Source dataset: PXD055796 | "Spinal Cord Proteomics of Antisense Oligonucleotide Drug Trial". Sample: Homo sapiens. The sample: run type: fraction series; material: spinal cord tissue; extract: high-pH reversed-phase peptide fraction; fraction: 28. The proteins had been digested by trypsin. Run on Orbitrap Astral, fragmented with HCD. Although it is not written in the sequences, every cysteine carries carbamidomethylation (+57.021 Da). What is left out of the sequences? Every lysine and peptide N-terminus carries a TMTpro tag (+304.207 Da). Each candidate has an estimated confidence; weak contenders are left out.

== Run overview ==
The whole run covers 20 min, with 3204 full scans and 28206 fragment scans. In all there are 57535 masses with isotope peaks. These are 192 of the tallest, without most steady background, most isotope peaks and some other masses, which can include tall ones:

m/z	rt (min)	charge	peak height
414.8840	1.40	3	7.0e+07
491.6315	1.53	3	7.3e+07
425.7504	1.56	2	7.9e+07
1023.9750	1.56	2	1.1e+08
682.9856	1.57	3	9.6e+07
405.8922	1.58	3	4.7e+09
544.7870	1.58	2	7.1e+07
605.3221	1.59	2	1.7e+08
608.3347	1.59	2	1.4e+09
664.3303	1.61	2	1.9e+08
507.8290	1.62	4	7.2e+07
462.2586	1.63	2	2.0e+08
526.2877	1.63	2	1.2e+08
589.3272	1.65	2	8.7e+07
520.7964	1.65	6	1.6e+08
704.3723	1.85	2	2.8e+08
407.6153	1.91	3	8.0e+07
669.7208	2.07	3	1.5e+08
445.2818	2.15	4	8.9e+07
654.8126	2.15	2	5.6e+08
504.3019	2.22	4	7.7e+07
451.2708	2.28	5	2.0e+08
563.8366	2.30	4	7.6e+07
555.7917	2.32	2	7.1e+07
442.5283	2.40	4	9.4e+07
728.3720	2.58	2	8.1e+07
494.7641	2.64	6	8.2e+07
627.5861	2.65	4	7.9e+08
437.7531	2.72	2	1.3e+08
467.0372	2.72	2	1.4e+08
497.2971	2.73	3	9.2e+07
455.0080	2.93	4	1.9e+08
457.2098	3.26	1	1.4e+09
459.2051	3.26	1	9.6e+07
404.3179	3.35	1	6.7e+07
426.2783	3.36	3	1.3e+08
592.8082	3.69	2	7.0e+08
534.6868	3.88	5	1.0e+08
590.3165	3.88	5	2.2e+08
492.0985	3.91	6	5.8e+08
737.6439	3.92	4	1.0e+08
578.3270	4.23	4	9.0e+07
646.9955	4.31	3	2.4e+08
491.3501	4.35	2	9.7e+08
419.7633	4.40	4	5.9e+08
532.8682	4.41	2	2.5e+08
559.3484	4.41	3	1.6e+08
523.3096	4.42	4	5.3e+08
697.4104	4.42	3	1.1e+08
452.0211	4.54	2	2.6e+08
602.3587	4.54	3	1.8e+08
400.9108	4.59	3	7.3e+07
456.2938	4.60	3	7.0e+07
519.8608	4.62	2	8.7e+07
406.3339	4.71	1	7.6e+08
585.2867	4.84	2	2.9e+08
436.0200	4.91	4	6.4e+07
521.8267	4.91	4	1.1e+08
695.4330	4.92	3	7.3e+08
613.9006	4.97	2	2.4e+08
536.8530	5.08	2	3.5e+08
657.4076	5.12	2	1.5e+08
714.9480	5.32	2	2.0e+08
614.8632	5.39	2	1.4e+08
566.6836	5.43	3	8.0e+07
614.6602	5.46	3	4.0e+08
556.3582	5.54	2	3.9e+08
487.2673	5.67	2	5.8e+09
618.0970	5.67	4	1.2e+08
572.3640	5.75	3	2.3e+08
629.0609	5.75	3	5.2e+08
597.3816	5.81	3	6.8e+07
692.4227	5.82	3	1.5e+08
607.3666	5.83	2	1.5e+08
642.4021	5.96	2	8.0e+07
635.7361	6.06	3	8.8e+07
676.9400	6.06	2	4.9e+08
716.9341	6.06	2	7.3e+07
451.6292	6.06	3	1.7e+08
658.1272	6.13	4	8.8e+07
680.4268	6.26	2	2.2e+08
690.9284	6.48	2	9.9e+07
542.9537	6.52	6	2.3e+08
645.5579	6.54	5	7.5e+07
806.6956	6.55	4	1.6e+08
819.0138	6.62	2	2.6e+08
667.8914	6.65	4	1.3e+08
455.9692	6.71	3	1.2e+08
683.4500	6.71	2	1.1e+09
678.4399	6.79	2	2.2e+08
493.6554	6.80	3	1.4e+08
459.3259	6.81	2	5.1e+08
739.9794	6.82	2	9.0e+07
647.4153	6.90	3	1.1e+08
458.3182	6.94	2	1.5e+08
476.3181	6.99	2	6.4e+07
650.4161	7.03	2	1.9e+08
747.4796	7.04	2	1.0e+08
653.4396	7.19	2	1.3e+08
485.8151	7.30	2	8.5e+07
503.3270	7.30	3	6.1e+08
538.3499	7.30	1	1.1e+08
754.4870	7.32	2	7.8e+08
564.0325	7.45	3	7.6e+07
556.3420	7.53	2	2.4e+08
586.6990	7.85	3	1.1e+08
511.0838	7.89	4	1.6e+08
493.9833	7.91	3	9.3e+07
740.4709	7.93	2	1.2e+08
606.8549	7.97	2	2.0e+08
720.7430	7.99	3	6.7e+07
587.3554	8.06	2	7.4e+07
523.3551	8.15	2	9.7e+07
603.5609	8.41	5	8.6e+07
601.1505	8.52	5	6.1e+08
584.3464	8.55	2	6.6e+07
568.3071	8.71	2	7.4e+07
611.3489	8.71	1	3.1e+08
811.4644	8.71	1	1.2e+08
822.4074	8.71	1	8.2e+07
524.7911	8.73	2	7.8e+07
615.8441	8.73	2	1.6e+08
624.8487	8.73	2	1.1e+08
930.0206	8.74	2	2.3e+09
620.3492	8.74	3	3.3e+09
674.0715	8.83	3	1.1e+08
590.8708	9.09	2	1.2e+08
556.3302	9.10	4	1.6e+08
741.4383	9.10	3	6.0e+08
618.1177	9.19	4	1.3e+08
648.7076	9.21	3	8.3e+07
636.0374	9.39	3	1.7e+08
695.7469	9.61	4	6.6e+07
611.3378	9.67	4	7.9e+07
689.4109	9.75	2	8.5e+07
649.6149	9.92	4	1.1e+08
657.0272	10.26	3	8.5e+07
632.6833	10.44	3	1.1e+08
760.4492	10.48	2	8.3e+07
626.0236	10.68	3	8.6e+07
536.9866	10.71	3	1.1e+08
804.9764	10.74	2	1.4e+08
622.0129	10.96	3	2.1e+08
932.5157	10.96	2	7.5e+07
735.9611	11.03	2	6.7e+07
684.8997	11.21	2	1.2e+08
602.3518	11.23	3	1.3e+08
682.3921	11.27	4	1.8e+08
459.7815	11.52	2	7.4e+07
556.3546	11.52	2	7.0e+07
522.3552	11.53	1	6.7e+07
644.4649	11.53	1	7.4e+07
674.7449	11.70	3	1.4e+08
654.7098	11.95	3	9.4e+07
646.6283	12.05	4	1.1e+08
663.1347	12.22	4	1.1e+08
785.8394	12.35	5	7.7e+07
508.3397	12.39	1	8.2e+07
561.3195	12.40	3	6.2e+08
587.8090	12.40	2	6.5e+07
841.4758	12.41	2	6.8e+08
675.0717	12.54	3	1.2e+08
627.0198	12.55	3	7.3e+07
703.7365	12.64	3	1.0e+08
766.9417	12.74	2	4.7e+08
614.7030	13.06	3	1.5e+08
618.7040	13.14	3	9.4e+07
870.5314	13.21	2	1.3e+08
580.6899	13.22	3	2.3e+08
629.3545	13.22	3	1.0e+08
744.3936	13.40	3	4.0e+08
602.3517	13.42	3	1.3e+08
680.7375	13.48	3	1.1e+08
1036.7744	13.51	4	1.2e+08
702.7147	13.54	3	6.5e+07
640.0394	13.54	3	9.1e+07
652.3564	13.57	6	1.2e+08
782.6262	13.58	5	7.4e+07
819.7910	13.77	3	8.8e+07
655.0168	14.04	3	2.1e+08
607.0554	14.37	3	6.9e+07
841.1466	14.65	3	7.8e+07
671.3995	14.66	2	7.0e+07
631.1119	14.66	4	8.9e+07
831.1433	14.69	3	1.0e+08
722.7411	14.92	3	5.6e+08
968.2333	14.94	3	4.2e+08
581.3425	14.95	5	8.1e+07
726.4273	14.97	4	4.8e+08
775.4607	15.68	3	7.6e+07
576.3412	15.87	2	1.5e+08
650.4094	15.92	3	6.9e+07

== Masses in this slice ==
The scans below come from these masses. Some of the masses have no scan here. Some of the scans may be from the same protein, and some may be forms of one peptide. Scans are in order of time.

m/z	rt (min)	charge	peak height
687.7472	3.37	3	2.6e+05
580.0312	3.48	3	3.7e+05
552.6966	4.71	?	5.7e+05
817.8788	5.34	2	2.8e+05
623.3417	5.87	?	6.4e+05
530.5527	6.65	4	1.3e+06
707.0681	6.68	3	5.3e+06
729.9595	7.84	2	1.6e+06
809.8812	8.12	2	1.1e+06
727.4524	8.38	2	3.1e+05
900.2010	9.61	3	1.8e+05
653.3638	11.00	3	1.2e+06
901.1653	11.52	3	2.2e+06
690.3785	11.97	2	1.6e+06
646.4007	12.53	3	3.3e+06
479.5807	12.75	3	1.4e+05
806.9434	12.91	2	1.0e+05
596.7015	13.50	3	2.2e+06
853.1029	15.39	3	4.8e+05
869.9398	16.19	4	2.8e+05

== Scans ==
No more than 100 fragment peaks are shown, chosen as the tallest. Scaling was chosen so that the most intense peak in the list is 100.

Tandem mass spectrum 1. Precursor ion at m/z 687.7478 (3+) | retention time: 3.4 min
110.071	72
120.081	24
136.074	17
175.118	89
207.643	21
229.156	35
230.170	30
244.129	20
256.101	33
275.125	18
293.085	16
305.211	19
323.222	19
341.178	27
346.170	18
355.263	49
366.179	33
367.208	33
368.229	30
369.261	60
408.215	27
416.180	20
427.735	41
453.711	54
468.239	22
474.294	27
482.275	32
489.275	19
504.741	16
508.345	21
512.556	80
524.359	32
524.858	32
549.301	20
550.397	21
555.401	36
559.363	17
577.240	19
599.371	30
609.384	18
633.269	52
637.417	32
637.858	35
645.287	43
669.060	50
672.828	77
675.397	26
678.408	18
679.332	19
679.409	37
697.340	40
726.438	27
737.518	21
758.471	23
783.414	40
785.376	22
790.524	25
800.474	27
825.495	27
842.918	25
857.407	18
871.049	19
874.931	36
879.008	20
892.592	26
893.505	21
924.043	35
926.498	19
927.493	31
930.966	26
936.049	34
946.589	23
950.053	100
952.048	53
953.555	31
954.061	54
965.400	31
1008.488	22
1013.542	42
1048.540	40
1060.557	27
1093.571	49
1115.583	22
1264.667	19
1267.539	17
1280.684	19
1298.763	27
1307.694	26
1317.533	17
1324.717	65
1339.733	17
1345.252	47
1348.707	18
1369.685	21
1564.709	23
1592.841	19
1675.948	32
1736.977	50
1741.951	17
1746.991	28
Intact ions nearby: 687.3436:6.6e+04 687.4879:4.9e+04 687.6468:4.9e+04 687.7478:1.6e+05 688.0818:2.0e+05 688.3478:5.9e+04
Top hit: KPLTSSSAAPQRPI
Assignment confidence: tentative
Other contenders: -
From: Microtubule-associated protein RP/EB family member 1 (MAPRE1, Q15691), if the peptide is right
Fragment assignments:
  1324.717 y13
  369.261 b1(2+)
  1013.542 y10
  229.156 y2
  524.858 b4(2+)
  368.229 y3-17
  726.438 b9(2+)
  1307.694 y13-17
  737.518 b1
  926.498 y9
  559.363 b5-18(2+)

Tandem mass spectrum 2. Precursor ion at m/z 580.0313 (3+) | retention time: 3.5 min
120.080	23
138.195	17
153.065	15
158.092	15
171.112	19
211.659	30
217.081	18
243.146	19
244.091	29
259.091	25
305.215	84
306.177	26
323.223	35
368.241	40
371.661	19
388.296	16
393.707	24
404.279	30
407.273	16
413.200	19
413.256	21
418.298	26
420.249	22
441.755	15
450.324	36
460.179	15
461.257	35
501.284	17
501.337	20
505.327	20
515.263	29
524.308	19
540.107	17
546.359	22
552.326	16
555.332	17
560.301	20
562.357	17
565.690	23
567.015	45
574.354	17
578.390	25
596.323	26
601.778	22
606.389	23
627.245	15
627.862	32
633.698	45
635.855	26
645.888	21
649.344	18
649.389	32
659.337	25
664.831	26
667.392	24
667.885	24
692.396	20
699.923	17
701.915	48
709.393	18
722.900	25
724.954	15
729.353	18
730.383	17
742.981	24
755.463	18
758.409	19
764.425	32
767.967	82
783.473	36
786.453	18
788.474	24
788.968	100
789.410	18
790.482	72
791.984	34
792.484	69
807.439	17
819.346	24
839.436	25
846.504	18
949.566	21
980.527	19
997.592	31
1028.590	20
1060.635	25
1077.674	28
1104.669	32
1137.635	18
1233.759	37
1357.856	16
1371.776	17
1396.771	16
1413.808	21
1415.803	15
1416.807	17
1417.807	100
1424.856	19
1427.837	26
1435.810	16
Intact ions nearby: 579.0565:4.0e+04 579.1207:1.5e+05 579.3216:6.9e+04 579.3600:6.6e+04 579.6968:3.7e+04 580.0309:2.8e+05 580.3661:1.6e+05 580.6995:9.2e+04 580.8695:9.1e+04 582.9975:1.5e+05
Top hit: VTGVITQGAKR
Assignment confidence: fairly confident
Other contenders: -
From: EGF-like repeat and discoidin I-like domain-containing protein 3 (EDIL3, O43854)
Fragment assignments:
  305.215 whole tag
  368.241 y4(2+)
  1233.759 y9
  404.279 b1
  1077.674 y7
  1060.635 b8
  505.327 b2
  846.504 y5-17
  562.357 b3
  574.354 precursor-17(3+)
  158.092 y1-17

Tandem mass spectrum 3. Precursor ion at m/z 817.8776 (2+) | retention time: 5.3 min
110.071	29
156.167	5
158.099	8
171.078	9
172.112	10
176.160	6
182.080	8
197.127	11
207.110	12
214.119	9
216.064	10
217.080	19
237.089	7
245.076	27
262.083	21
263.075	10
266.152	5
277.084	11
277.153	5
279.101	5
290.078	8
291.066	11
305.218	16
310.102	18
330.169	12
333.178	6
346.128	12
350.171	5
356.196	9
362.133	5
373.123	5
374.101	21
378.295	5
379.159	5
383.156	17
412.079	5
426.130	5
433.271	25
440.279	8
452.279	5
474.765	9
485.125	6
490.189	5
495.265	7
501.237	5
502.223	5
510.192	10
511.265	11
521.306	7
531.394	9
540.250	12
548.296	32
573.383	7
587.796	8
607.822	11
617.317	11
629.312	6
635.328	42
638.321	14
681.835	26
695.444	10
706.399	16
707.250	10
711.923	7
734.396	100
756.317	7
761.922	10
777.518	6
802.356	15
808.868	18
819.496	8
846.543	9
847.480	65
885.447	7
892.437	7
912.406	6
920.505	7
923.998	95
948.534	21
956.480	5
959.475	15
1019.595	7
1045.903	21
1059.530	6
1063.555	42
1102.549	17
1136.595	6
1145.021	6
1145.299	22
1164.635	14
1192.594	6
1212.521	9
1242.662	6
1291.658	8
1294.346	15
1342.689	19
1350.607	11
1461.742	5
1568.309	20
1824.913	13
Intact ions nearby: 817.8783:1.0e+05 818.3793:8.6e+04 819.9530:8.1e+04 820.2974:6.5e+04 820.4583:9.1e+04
Top hit: QDSVITDEM(+15.99)NY
Assignment confidence: confident
Other contenders: -
From: Glutamate--cysteine ligase catalytic subunit (GCLC, P48506)
Fragment assignments:
  734.396 b4
  847.480 b5
  635.328 b3
  1063.555 b7
  548.296 b2
  433.271 b1
  948.534 b6
  808.868 precursor-18(2+)
  706.399 a4
  617.317 b3-18
  182.080 y1
  1192.594 b8
  426.130 y3-17
  379.159 y3-64

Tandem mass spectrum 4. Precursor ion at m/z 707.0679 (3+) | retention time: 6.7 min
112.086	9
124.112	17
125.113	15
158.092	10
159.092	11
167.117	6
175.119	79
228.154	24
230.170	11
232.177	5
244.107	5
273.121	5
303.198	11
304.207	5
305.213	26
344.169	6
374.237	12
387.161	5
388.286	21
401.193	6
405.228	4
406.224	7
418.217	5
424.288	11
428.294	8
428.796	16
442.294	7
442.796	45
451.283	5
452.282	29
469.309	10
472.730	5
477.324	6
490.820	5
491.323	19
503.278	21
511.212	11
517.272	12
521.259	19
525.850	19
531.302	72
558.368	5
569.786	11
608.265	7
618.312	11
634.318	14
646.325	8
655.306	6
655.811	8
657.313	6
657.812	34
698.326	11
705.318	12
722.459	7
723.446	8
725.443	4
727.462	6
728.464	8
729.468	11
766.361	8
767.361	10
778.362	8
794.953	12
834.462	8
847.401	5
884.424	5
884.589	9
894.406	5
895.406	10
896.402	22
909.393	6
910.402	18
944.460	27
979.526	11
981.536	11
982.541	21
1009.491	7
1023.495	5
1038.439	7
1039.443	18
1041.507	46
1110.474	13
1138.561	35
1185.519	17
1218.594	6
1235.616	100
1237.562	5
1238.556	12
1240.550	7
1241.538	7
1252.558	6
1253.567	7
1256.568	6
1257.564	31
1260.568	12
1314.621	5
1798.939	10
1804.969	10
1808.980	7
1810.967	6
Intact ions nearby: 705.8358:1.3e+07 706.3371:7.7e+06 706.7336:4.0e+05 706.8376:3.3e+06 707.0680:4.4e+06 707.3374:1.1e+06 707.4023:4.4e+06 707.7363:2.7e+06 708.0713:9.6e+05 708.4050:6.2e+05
Top hit: FKPPPPNSDIGWR
Assignment confidence: confident
Other contenders: -
From: Glutamate--cysteine ligase catalytic subunit (GCLC, P48506)
Fragment assignments:
  1235.616 y11
  175.119 y1
  531.302 y4
  1041.507 y9
  442.796 b2(2+)
  1138.561 y10
  452.282 b1
  944.460 y8
  305.213 whole tag
  491.323 b3(2+)
  521.259 y9(2+)
  794.953 b9(2+)
  424.288 a1
  618.312 y11(2+)
  159.092 imm. W
  511.212 internal PPNSD
  569.786 y10(2+)
  158.092 y1-17
  112.086 imm. R-17
  884.589 b2
  646.325 y5
  834.462 y12(2+)
  608.265 internal PPPNSD
  1218.594 y11-17
  344.169 y2-17
  401.193 y3-17
  472.730 y8(2+)
  418.217 y3
  847.401 y7
  1023.495 y9-18
  244.107 internal GW

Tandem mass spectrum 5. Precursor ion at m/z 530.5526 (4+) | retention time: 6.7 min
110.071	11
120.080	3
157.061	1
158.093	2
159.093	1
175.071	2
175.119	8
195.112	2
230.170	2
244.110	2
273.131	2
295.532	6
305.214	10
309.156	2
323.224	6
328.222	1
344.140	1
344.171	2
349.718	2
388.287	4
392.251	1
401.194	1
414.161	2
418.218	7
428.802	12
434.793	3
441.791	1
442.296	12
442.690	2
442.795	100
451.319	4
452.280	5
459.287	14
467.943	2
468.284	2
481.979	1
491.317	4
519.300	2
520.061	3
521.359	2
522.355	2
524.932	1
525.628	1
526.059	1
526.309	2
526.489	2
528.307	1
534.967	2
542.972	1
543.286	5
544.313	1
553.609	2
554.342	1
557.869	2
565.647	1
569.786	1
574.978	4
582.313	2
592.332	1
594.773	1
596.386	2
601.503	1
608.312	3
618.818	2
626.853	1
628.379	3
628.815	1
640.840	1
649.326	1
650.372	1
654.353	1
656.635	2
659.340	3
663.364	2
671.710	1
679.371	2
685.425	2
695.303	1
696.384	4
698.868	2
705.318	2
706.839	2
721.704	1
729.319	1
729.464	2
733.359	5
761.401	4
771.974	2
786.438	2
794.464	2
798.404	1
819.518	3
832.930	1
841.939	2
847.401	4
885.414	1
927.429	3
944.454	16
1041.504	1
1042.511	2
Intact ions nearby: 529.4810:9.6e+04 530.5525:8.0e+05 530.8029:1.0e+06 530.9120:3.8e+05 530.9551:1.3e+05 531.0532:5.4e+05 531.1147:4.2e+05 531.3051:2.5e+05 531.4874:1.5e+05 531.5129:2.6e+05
The same neutral mass as scan 4, in a different charge state and at about the same time. Shared peaks include that scan's b2(2+), b3(2+), y1, y3, y7, y8, y9 and y10(2+).
Top hit: FKPPPPNSDIGWR
Assignment confidence: confident
Other contenders: -
From: Glutamate--cysteine ligase catalytic subunit (GCLC, P48506)
Fragment assignments:
  442.795 b2(2+)
  944.454 y8
  305.214 whole tag
  175.119 y1
  418.218 y3
  733.359 y6
  452.280 b1
  491.317 b3(2+)
  847.401 y7
  120.080 imm. F
  927.429 y8-17
  786.438 b9-17(2+)
  344.171 y2-17
  195.112 internal PP
  158.093 y1-17
  309.156 internal PPN
  414.161 internal PNSD
  159.093 imm. W
  401.194 y3-17
  1041.504 y9
  569.786 y10(2+)

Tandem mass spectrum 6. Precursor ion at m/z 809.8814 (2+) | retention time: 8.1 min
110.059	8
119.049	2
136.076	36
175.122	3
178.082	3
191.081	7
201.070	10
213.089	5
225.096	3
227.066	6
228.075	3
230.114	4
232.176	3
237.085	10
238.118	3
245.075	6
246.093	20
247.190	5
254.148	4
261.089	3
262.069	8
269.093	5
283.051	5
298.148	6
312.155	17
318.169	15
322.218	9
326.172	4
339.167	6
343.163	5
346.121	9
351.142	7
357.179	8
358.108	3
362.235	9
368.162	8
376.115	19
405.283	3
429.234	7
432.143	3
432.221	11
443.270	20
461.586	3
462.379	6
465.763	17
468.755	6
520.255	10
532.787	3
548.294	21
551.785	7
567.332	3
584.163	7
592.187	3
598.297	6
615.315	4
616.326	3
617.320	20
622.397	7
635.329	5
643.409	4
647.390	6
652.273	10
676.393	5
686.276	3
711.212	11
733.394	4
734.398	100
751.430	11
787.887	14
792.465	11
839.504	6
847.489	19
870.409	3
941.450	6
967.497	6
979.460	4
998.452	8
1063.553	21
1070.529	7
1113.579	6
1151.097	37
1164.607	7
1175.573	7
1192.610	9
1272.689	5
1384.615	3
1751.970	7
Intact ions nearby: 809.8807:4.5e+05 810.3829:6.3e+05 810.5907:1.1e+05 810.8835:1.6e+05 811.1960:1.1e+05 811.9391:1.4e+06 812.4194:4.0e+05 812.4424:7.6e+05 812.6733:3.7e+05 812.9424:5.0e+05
Compared with scan 3, this peptide measures about 15.99 Da lighter. The peaks in common include scan 3's b2, b3, b4, b5, b7 and b8.
Top hit: QDSVITDEMNY
Assignment confidence: confident
Other contenders: -
From: Glutamate--cysteine ligase catalytic subunit (GCLC, P48506)
Fragment assignments:
  734.398 b4
  136.076 imm. Y
  548.294 b2
  1063.553 b7
  617.320 b3-18
  847.489 b5
  376.115 internal DEM
  346.121 internal TDE
  1192.610 b8
  429.234 internal VITD
  1164.607 a8
  1175.573 b8-17
  635.329 b3
  358.108 internal DEM-18
  405.283 a1

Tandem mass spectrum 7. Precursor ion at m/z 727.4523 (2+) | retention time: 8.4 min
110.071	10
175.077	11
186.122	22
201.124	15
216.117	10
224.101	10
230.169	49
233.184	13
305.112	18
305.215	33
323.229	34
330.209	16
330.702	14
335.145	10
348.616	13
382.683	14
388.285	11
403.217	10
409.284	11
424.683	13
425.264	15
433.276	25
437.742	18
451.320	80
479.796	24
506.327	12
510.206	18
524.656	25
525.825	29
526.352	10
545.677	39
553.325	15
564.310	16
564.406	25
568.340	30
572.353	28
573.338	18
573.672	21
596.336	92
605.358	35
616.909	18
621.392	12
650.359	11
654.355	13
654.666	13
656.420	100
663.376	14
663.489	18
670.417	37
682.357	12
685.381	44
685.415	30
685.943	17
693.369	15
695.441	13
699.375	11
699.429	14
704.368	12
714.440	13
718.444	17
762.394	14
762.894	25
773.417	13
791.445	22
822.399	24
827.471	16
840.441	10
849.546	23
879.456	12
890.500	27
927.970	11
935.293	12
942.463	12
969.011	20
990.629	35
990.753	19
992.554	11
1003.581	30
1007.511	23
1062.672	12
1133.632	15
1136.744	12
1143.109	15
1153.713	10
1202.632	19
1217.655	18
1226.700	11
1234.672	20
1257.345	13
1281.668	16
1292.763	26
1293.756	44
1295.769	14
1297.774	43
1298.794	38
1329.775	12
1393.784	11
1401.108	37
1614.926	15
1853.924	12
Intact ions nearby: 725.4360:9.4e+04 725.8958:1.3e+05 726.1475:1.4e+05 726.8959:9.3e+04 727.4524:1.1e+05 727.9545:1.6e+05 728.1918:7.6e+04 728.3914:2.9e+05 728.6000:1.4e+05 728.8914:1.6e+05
Top hit: SVNWVIK
Assignment confidence: fairly confident
Other contenders: -
From: Transforming growth factor beta receptor type 3 (TGFBR3, Q03167)
Fragment assignments:
  451.320 y1
  605.358 b3
  305.215 whole tag
  1003.581 b6
  890.500 b5
  564.406 y2
  849.546 y4
  791.445 b4
  718.444 precursor-18(2+)
  773.417 b4-18
  1062.672 y6

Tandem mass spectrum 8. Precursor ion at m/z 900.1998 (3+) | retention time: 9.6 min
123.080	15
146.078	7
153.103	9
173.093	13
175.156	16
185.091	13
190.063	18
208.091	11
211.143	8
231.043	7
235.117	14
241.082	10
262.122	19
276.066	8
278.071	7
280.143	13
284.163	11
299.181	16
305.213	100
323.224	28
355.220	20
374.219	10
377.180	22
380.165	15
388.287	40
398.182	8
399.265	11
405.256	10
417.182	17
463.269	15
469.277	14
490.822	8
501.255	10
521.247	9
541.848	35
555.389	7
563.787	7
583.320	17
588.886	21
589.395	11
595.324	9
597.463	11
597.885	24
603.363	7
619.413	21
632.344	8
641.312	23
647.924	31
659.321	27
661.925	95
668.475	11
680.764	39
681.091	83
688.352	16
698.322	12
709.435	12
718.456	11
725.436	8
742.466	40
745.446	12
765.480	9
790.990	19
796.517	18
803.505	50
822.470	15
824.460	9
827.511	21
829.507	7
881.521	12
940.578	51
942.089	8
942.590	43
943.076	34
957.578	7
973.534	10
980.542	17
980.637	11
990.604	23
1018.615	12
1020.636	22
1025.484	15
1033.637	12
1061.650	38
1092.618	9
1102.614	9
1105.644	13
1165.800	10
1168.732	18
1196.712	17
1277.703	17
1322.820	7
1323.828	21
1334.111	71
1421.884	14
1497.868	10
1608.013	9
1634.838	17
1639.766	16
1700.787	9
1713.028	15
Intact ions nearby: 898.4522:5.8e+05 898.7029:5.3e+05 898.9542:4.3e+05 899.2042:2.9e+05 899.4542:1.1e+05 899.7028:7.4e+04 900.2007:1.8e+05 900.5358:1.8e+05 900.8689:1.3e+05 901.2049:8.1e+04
Top hit: KSGVTIQVWKPSVVEE
Assignment confidence: fairly confident
Other contenders: -
From: Synaptopodin-2 (SYNPO2, Q9UMS6)
Fragment assignments:
  305.213 whole tag
  661.925 b7(2+)
  659.321 y6
  597.885 b6(2+)
  641.312 y6-18
  1020.636 b10(2+)
  588.886 b6-18(2+)
  1277.703 y8
  1421.884 b8
  980.637 b4
  490.822 b4(2+)
  1322.820 b7

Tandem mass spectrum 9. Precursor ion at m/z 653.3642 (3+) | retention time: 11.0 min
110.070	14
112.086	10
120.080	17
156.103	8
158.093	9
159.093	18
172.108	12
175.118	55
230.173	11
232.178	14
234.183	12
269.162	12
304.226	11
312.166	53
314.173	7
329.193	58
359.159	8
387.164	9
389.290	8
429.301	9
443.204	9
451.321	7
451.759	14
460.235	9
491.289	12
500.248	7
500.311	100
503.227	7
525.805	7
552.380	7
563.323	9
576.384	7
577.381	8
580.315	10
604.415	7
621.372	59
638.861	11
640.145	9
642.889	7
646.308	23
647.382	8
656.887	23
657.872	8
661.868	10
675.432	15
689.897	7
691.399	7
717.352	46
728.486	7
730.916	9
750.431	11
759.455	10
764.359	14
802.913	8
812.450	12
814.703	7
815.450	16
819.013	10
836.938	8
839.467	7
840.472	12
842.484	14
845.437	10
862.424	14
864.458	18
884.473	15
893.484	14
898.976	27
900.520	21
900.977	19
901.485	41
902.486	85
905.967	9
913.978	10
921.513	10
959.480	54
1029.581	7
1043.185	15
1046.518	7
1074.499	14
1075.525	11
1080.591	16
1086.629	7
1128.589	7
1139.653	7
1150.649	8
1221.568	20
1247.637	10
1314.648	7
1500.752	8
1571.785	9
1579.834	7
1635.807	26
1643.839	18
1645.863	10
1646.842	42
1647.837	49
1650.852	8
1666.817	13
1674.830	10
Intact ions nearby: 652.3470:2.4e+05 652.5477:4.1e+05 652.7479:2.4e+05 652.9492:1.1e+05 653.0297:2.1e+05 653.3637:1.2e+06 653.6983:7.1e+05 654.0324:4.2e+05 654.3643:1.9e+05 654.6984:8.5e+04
Top hit: KFDIEAWMPGR
Assignment confidence: confident
Other contenders: -
From: Serine--tRNA ligase, mitochondrial (SARS2, Q9NP81)
Fragment assignments:
  500.311 b3(2+)
  621.372 b5(2+)
  329.193 y3
  175.118 y1
  959.480 y8
  312.166 y3-17
  717.352 y6
  646.308 y5
  656.887 b6(2+)
  1221.568 y10
  159.093 imm. W
  120.080 imm. F
  815.450 b8(2+)
  1074.499 y9
  112.086 imm. R-17
  460.235 y4
  158.093 y1-17
  443.204 y4-17
  387.164 internal EAW
  500.248 internal IEAW
  314.173 internal IEA

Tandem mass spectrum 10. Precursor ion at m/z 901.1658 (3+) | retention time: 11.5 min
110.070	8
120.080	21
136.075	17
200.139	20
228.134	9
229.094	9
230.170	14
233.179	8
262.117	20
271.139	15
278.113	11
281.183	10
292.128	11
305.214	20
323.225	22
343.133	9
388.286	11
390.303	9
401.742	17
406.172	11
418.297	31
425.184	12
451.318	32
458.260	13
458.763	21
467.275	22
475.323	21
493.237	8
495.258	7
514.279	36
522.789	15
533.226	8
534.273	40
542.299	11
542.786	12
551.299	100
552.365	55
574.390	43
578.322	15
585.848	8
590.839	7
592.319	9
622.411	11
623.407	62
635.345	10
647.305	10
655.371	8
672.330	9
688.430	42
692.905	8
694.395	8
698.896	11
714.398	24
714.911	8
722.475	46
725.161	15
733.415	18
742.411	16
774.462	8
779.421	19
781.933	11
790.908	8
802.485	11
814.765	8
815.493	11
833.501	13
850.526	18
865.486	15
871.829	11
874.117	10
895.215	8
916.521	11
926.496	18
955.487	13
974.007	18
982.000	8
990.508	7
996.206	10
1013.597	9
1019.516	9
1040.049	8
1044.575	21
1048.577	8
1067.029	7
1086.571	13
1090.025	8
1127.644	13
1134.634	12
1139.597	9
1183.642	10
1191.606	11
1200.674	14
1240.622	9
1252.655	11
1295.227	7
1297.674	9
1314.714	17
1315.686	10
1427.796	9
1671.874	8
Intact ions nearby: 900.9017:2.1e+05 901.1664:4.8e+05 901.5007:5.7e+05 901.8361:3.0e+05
Top hit: LGVNNNQGVNIFNYQVATK
Assignment confidence: confident
Other contenders: -
From: Rabankyrin-5 (ANKFY1, Q9P2R3)
Fragment assignments:
  623.407 y3
  552.365 y2
  722.475 y4
  574.390 b3
  688.430 b4
  451.318 y1
  418.297 b1
  1044.575 b7
  475.323 b2
  120.080 imm. F
  305.214 whole tag
  850.526 y5
  1314.714 b10
  136.075 imm. Y
  742.411 y10-18(2+)
  271.139 internal GVN
  1200.674 b9
  1127.644 y7
  833.501 y5-17
  425.184 internal FNY
  406.172 internal NYQ
  802.485 b5
  916.521 b6
  1183.642 b9-17
  1013.597 y6
  390.303 a1
  1427.796 b11
  1297.674 b10-17
  1671.874 b13-17
  694.395 y9(2+)

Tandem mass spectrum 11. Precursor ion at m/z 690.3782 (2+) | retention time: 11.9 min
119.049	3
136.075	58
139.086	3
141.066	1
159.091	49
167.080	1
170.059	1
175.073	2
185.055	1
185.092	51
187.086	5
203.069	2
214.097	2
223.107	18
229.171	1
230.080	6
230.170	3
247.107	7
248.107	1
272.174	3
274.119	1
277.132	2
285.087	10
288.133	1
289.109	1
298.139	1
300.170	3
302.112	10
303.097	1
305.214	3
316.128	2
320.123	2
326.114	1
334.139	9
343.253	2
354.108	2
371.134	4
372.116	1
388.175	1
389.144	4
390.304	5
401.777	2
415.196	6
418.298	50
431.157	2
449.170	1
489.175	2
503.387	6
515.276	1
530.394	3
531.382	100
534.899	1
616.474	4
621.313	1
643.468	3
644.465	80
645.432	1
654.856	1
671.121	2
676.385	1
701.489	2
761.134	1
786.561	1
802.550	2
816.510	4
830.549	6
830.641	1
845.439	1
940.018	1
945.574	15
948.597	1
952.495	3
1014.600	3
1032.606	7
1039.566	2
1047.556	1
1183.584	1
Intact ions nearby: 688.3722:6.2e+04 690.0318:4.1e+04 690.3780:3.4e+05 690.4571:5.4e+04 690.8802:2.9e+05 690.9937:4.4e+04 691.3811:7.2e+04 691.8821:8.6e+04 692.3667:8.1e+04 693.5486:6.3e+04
Top hit: no confident match

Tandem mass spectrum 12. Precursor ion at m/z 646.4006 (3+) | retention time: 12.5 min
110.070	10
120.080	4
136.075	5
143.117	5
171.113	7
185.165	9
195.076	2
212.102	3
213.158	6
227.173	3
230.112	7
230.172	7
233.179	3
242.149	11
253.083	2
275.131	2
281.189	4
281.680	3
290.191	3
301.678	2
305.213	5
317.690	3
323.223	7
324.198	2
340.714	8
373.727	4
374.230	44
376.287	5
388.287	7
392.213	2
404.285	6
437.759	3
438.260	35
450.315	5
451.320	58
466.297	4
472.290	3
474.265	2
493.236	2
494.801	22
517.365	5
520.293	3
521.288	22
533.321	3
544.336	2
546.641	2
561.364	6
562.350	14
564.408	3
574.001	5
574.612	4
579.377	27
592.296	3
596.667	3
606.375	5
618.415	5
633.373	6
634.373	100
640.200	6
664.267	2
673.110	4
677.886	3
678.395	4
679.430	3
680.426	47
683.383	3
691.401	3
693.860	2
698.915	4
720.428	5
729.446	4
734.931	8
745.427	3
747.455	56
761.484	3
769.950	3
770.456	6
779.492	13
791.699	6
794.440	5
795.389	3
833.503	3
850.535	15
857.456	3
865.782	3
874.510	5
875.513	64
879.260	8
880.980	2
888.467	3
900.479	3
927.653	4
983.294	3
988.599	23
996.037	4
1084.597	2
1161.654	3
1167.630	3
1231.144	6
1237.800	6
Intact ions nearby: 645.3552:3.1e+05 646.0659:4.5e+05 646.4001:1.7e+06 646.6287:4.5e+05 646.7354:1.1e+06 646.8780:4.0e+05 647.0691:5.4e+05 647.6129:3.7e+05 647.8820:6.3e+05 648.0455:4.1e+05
Top hit: SELIQLVAVTQK
Assignment confidence: confident
Other contenders: -
From: Exocyst complex component 7 (EXOC7, Q9UPT5)
Fragment assignments:
  634.373 b3
  875.513 b5
  451.320 y1
  747.455 b4
  680.426 y3
  579.377 y2
  988.599 b6
  521.288 b2
  850.535 y5
  562.350 y2-17
  779.492 y4
  242.149 internal IQ
  185.165 internal LV-28
  340.714 y3(2+)
  230.112 internal TQ
  171.113 internal VA
  561.364 y2-18
  213.158 internal LV
  305.213 whole tag
  606.375 a3
  143.117 internal VA-28
  466.297 y6-18(2+)
  729.446 b4-18
  761.484 y4-18
  212.102 internal TQ-18
  281.680 y2-17(2+)
  833.503 y5-17
  227.173 internal LI
  290.191 y2(2+)

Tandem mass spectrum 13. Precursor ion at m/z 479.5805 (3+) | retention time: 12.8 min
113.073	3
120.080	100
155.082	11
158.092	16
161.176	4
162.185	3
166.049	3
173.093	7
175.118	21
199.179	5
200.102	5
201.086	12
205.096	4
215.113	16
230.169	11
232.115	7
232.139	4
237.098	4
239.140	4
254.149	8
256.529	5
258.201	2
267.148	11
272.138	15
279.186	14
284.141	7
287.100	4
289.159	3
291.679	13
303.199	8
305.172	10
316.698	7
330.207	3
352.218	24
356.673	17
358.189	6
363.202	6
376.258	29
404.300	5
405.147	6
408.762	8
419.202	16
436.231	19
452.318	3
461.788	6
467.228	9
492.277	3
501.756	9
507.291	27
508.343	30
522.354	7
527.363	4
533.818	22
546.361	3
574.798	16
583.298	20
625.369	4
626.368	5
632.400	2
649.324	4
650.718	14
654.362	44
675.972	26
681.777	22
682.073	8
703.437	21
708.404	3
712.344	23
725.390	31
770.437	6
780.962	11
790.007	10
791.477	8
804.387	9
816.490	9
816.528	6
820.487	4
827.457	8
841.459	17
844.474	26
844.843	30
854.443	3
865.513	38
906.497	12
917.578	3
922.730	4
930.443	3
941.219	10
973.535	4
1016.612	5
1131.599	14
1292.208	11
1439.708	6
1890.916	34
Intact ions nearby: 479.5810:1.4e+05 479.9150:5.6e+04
Top hit: AMFAEFFGGR
Assignment confidence: confident
Other contenders: -
From: DnaJ homolog subfamily B member 1 (DNAJB1, P25685)
Fragment assignments:
  120.080 imm. F
  654.362 b3
  725.390 b4
  376.258 b1
  507.291 b2
  712.344 y6
  175.118 y1
  583.298 y5
  436.231 y4
  356.673 y6(2+)
  158.092 y1-17
  215.113 y2-17
  419.202 y4-17
  272.138 y3-17
  626.368 a3
  232.139 y2
  289.159 y3
  930.443 y8
  854.443 b5

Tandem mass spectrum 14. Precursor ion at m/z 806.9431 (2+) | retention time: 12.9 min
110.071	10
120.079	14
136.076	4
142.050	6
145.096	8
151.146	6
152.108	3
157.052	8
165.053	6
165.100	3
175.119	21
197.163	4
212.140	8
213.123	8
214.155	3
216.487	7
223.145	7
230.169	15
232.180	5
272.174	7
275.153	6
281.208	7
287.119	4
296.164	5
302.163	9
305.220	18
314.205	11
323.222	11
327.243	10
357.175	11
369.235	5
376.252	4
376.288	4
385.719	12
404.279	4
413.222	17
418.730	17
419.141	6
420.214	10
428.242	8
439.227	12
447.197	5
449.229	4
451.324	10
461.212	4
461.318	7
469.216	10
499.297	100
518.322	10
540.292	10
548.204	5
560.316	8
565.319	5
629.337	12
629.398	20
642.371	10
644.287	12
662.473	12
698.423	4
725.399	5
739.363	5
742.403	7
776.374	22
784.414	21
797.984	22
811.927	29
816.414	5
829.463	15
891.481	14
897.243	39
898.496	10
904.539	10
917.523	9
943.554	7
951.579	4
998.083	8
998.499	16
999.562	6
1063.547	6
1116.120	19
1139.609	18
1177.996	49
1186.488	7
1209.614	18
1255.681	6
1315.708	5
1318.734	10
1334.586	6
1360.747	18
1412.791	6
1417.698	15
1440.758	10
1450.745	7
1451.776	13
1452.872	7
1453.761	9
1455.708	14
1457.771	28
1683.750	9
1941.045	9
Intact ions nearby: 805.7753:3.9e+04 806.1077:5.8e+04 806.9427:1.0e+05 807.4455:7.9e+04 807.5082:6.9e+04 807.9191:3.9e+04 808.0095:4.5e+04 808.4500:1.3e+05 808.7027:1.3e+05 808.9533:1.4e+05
Top hit: VFFMAVDGVAPR
Assignment confidence: confident
Other contenders: -
From: 5'-3' exoribonuclease 1 (XRN1, Q8IZH2)
Fragment assignments:
  499.297 y5
  175.119 y1
  1209.614 y11
  829.463 b4
  120.079 imm. F
  272.174 y2
  999.562 b6
  404.279 b1
  449.229 y9-18(2+)
  698.423 b3
  376.288 a1

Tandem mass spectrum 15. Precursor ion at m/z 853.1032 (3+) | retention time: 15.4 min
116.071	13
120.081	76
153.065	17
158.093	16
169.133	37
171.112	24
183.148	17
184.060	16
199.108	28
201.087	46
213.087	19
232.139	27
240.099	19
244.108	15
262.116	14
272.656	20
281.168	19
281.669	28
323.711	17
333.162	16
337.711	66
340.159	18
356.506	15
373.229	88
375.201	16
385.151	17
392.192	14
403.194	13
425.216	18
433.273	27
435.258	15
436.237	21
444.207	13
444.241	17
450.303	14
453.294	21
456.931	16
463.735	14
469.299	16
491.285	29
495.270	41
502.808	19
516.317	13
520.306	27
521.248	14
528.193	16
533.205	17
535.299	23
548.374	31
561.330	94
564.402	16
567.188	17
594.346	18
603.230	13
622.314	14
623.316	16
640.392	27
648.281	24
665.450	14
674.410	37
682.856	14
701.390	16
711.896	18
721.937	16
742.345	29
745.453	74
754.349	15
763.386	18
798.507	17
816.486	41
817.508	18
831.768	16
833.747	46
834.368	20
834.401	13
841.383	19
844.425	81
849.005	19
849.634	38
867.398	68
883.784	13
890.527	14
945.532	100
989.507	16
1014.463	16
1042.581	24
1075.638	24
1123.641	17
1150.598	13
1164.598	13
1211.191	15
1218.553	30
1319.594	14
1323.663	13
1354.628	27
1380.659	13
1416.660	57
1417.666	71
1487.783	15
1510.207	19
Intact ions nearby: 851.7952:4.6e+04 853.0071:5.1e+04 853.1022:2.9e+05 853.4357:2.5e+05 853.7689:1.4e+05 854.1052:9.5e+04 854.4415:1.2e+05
Top hit: QQLAAEPVPTGFFNMWGFGR
Assignment confidence: confident
Other contenders: -
From: WD repeat-containing protein 41 (WDR41, Q9HAD4)
Fragment assignments:
  945.532 b6
  561.330 b2
  120.081 imm. F
  745.453 b4
  1417.666 y12 iso1
  867.398 y7
  1416.660 y12
  816.486 b5
  674.410 b3
  1218.553 y10
  232.139 y2
  433.273 b1
  1042.581 b7
  436.237 y4
  1123.641 b8-18
  158.093 y1-17
  1014.463 y8
  622.314 y5
  1319.594 y11
  262.116 internal GFG

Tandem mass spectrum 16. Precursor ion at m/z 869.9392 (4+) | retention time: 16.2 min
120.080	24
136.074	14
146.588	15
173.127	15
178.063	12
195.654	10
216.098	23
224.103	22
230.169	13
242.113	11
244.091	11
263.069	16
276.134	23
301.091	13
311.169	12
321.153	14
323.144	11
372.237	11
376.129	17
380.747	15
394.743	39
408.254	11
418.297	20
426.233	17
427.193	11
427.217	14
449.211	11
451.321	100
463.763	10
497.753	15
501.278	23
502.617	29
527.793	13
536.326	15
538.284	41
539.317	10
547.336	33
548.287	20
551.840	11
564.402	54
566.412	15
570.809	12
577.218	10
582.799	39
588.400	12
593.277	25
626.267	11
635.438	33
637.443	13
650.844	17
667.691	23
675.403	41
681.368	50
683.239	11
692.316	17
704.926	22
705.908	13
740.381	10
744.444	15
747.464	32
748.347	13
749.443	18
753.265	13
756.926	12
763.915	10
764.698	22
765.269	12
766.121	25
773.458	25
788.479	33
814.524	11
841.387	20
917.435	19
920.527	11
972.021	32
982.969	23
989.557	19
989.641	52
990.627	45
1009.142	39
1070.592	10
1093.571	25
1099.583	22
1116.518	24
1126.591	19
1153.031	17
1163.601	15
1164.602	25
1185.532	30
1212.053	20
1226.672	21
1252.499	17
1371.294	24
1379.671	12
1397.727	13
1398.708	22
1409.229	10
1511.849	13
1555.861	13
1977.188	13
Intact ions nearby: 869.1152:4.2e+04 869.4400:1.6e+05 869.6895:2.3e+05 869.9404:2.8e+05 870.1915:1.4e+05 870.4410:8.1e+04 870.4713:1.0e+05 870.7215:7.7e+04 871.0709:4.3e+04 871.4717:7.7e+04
Top hit: IEQLCSGAAYCQFMDM(+15.99)LFPGSIALK via the M+2 peak
Assignment confidence: tentative
Other contenders: IEQLCSGAAYCQFM(+15.99)DMLFPGSIALK via the M+2 peak [doubtful]
From: Microtubule-associated protein RP/EB family member 1 (MAPRE1, Q15691)
Fragment assignments for the leading candidate:
  451.321 y1
  564.402 y2
  989.641 y7
  675.403 b3
  635.438 y3
  788.479 b4
  547.336 b2
  1164.602 b8 iso1
  120.080 imm. F
  216.098 internal SGA
  224.103 internal PGS-18
  418.297 b1
  376.129 internal CSGA
  426.233 internal PGSIA
  1163.601 b8
  136.074 imm. Y
  1511.849 y11
  1397.727 b10
  1379.671 b10-18
  242.113 internal PGS
  539.317 internal PGSIAL

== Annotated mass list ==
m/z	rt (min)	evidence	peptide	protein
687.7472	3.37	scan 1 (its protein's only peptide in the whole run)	KPLTSSSAAPQRPI (only a guess)	MAPRE1, if the peptide is right (rests on one peptide)
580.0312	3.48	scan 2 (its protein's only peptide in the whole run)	VTGVITQGAKR	EDIL3 (rests on one peptide)
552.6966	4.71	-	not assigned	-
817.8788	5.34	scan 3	QDSVITDEM(+15.99)NY	GCLC
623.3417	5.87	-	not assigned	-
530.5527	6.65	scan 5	FKPPPPNSDIGWR	GCLC
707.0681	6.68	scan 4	FKPPPPNSDIGWR	GCLC
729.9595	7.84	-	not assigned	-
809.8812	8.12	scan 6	QDSVITDEMNY	GCLC
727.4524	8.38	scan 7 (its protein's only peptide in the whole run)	SVNWVIK	TGFBR3 (rests on one peptide)
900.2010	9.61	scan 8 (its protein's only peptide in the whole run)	KSGVTIQVWKPSVVEE	SYNPO2 (rests on one peptide)
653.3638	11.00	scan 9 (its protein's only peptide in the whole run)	KFDIEAWMPGR	SARS2 (rests on one peptide)
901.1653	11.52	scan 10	LGVNNNQGVNIFNYQVATK	ANKFY1
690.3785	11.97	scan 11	not assigned	-
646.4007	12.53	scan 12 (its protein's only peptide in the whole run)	SELIQLVAVTQK	EXOC7 (rests on one peptide)
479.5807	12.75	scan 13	AMFAEFFGGR	DNAJB1
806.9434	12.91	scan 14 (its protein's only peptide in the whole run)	VFFMAVDGVAPR	XRN1 (rests on one peptide)
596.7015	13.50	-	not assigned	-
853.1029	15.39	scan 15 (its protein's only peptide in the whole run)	QQLAAEPVPTGFFNMWGFGR	WDR41 (rests on one peptide)
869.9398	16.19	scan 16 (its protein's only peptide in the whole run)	IEQLCSGAAYCQFMDM(+15.99)LFPGSIALK via the M+2 peak (site uncertain)	MAPRE1 (rests on one peptide)

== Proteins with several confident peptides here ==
- Scans 3, 4, 5 and 6: 2 peptides of Glutamate--cysteine ligase catalytic subunit (GCLC, P48506). These scans cover residues 411-423 and 589-599 of its 637 residues.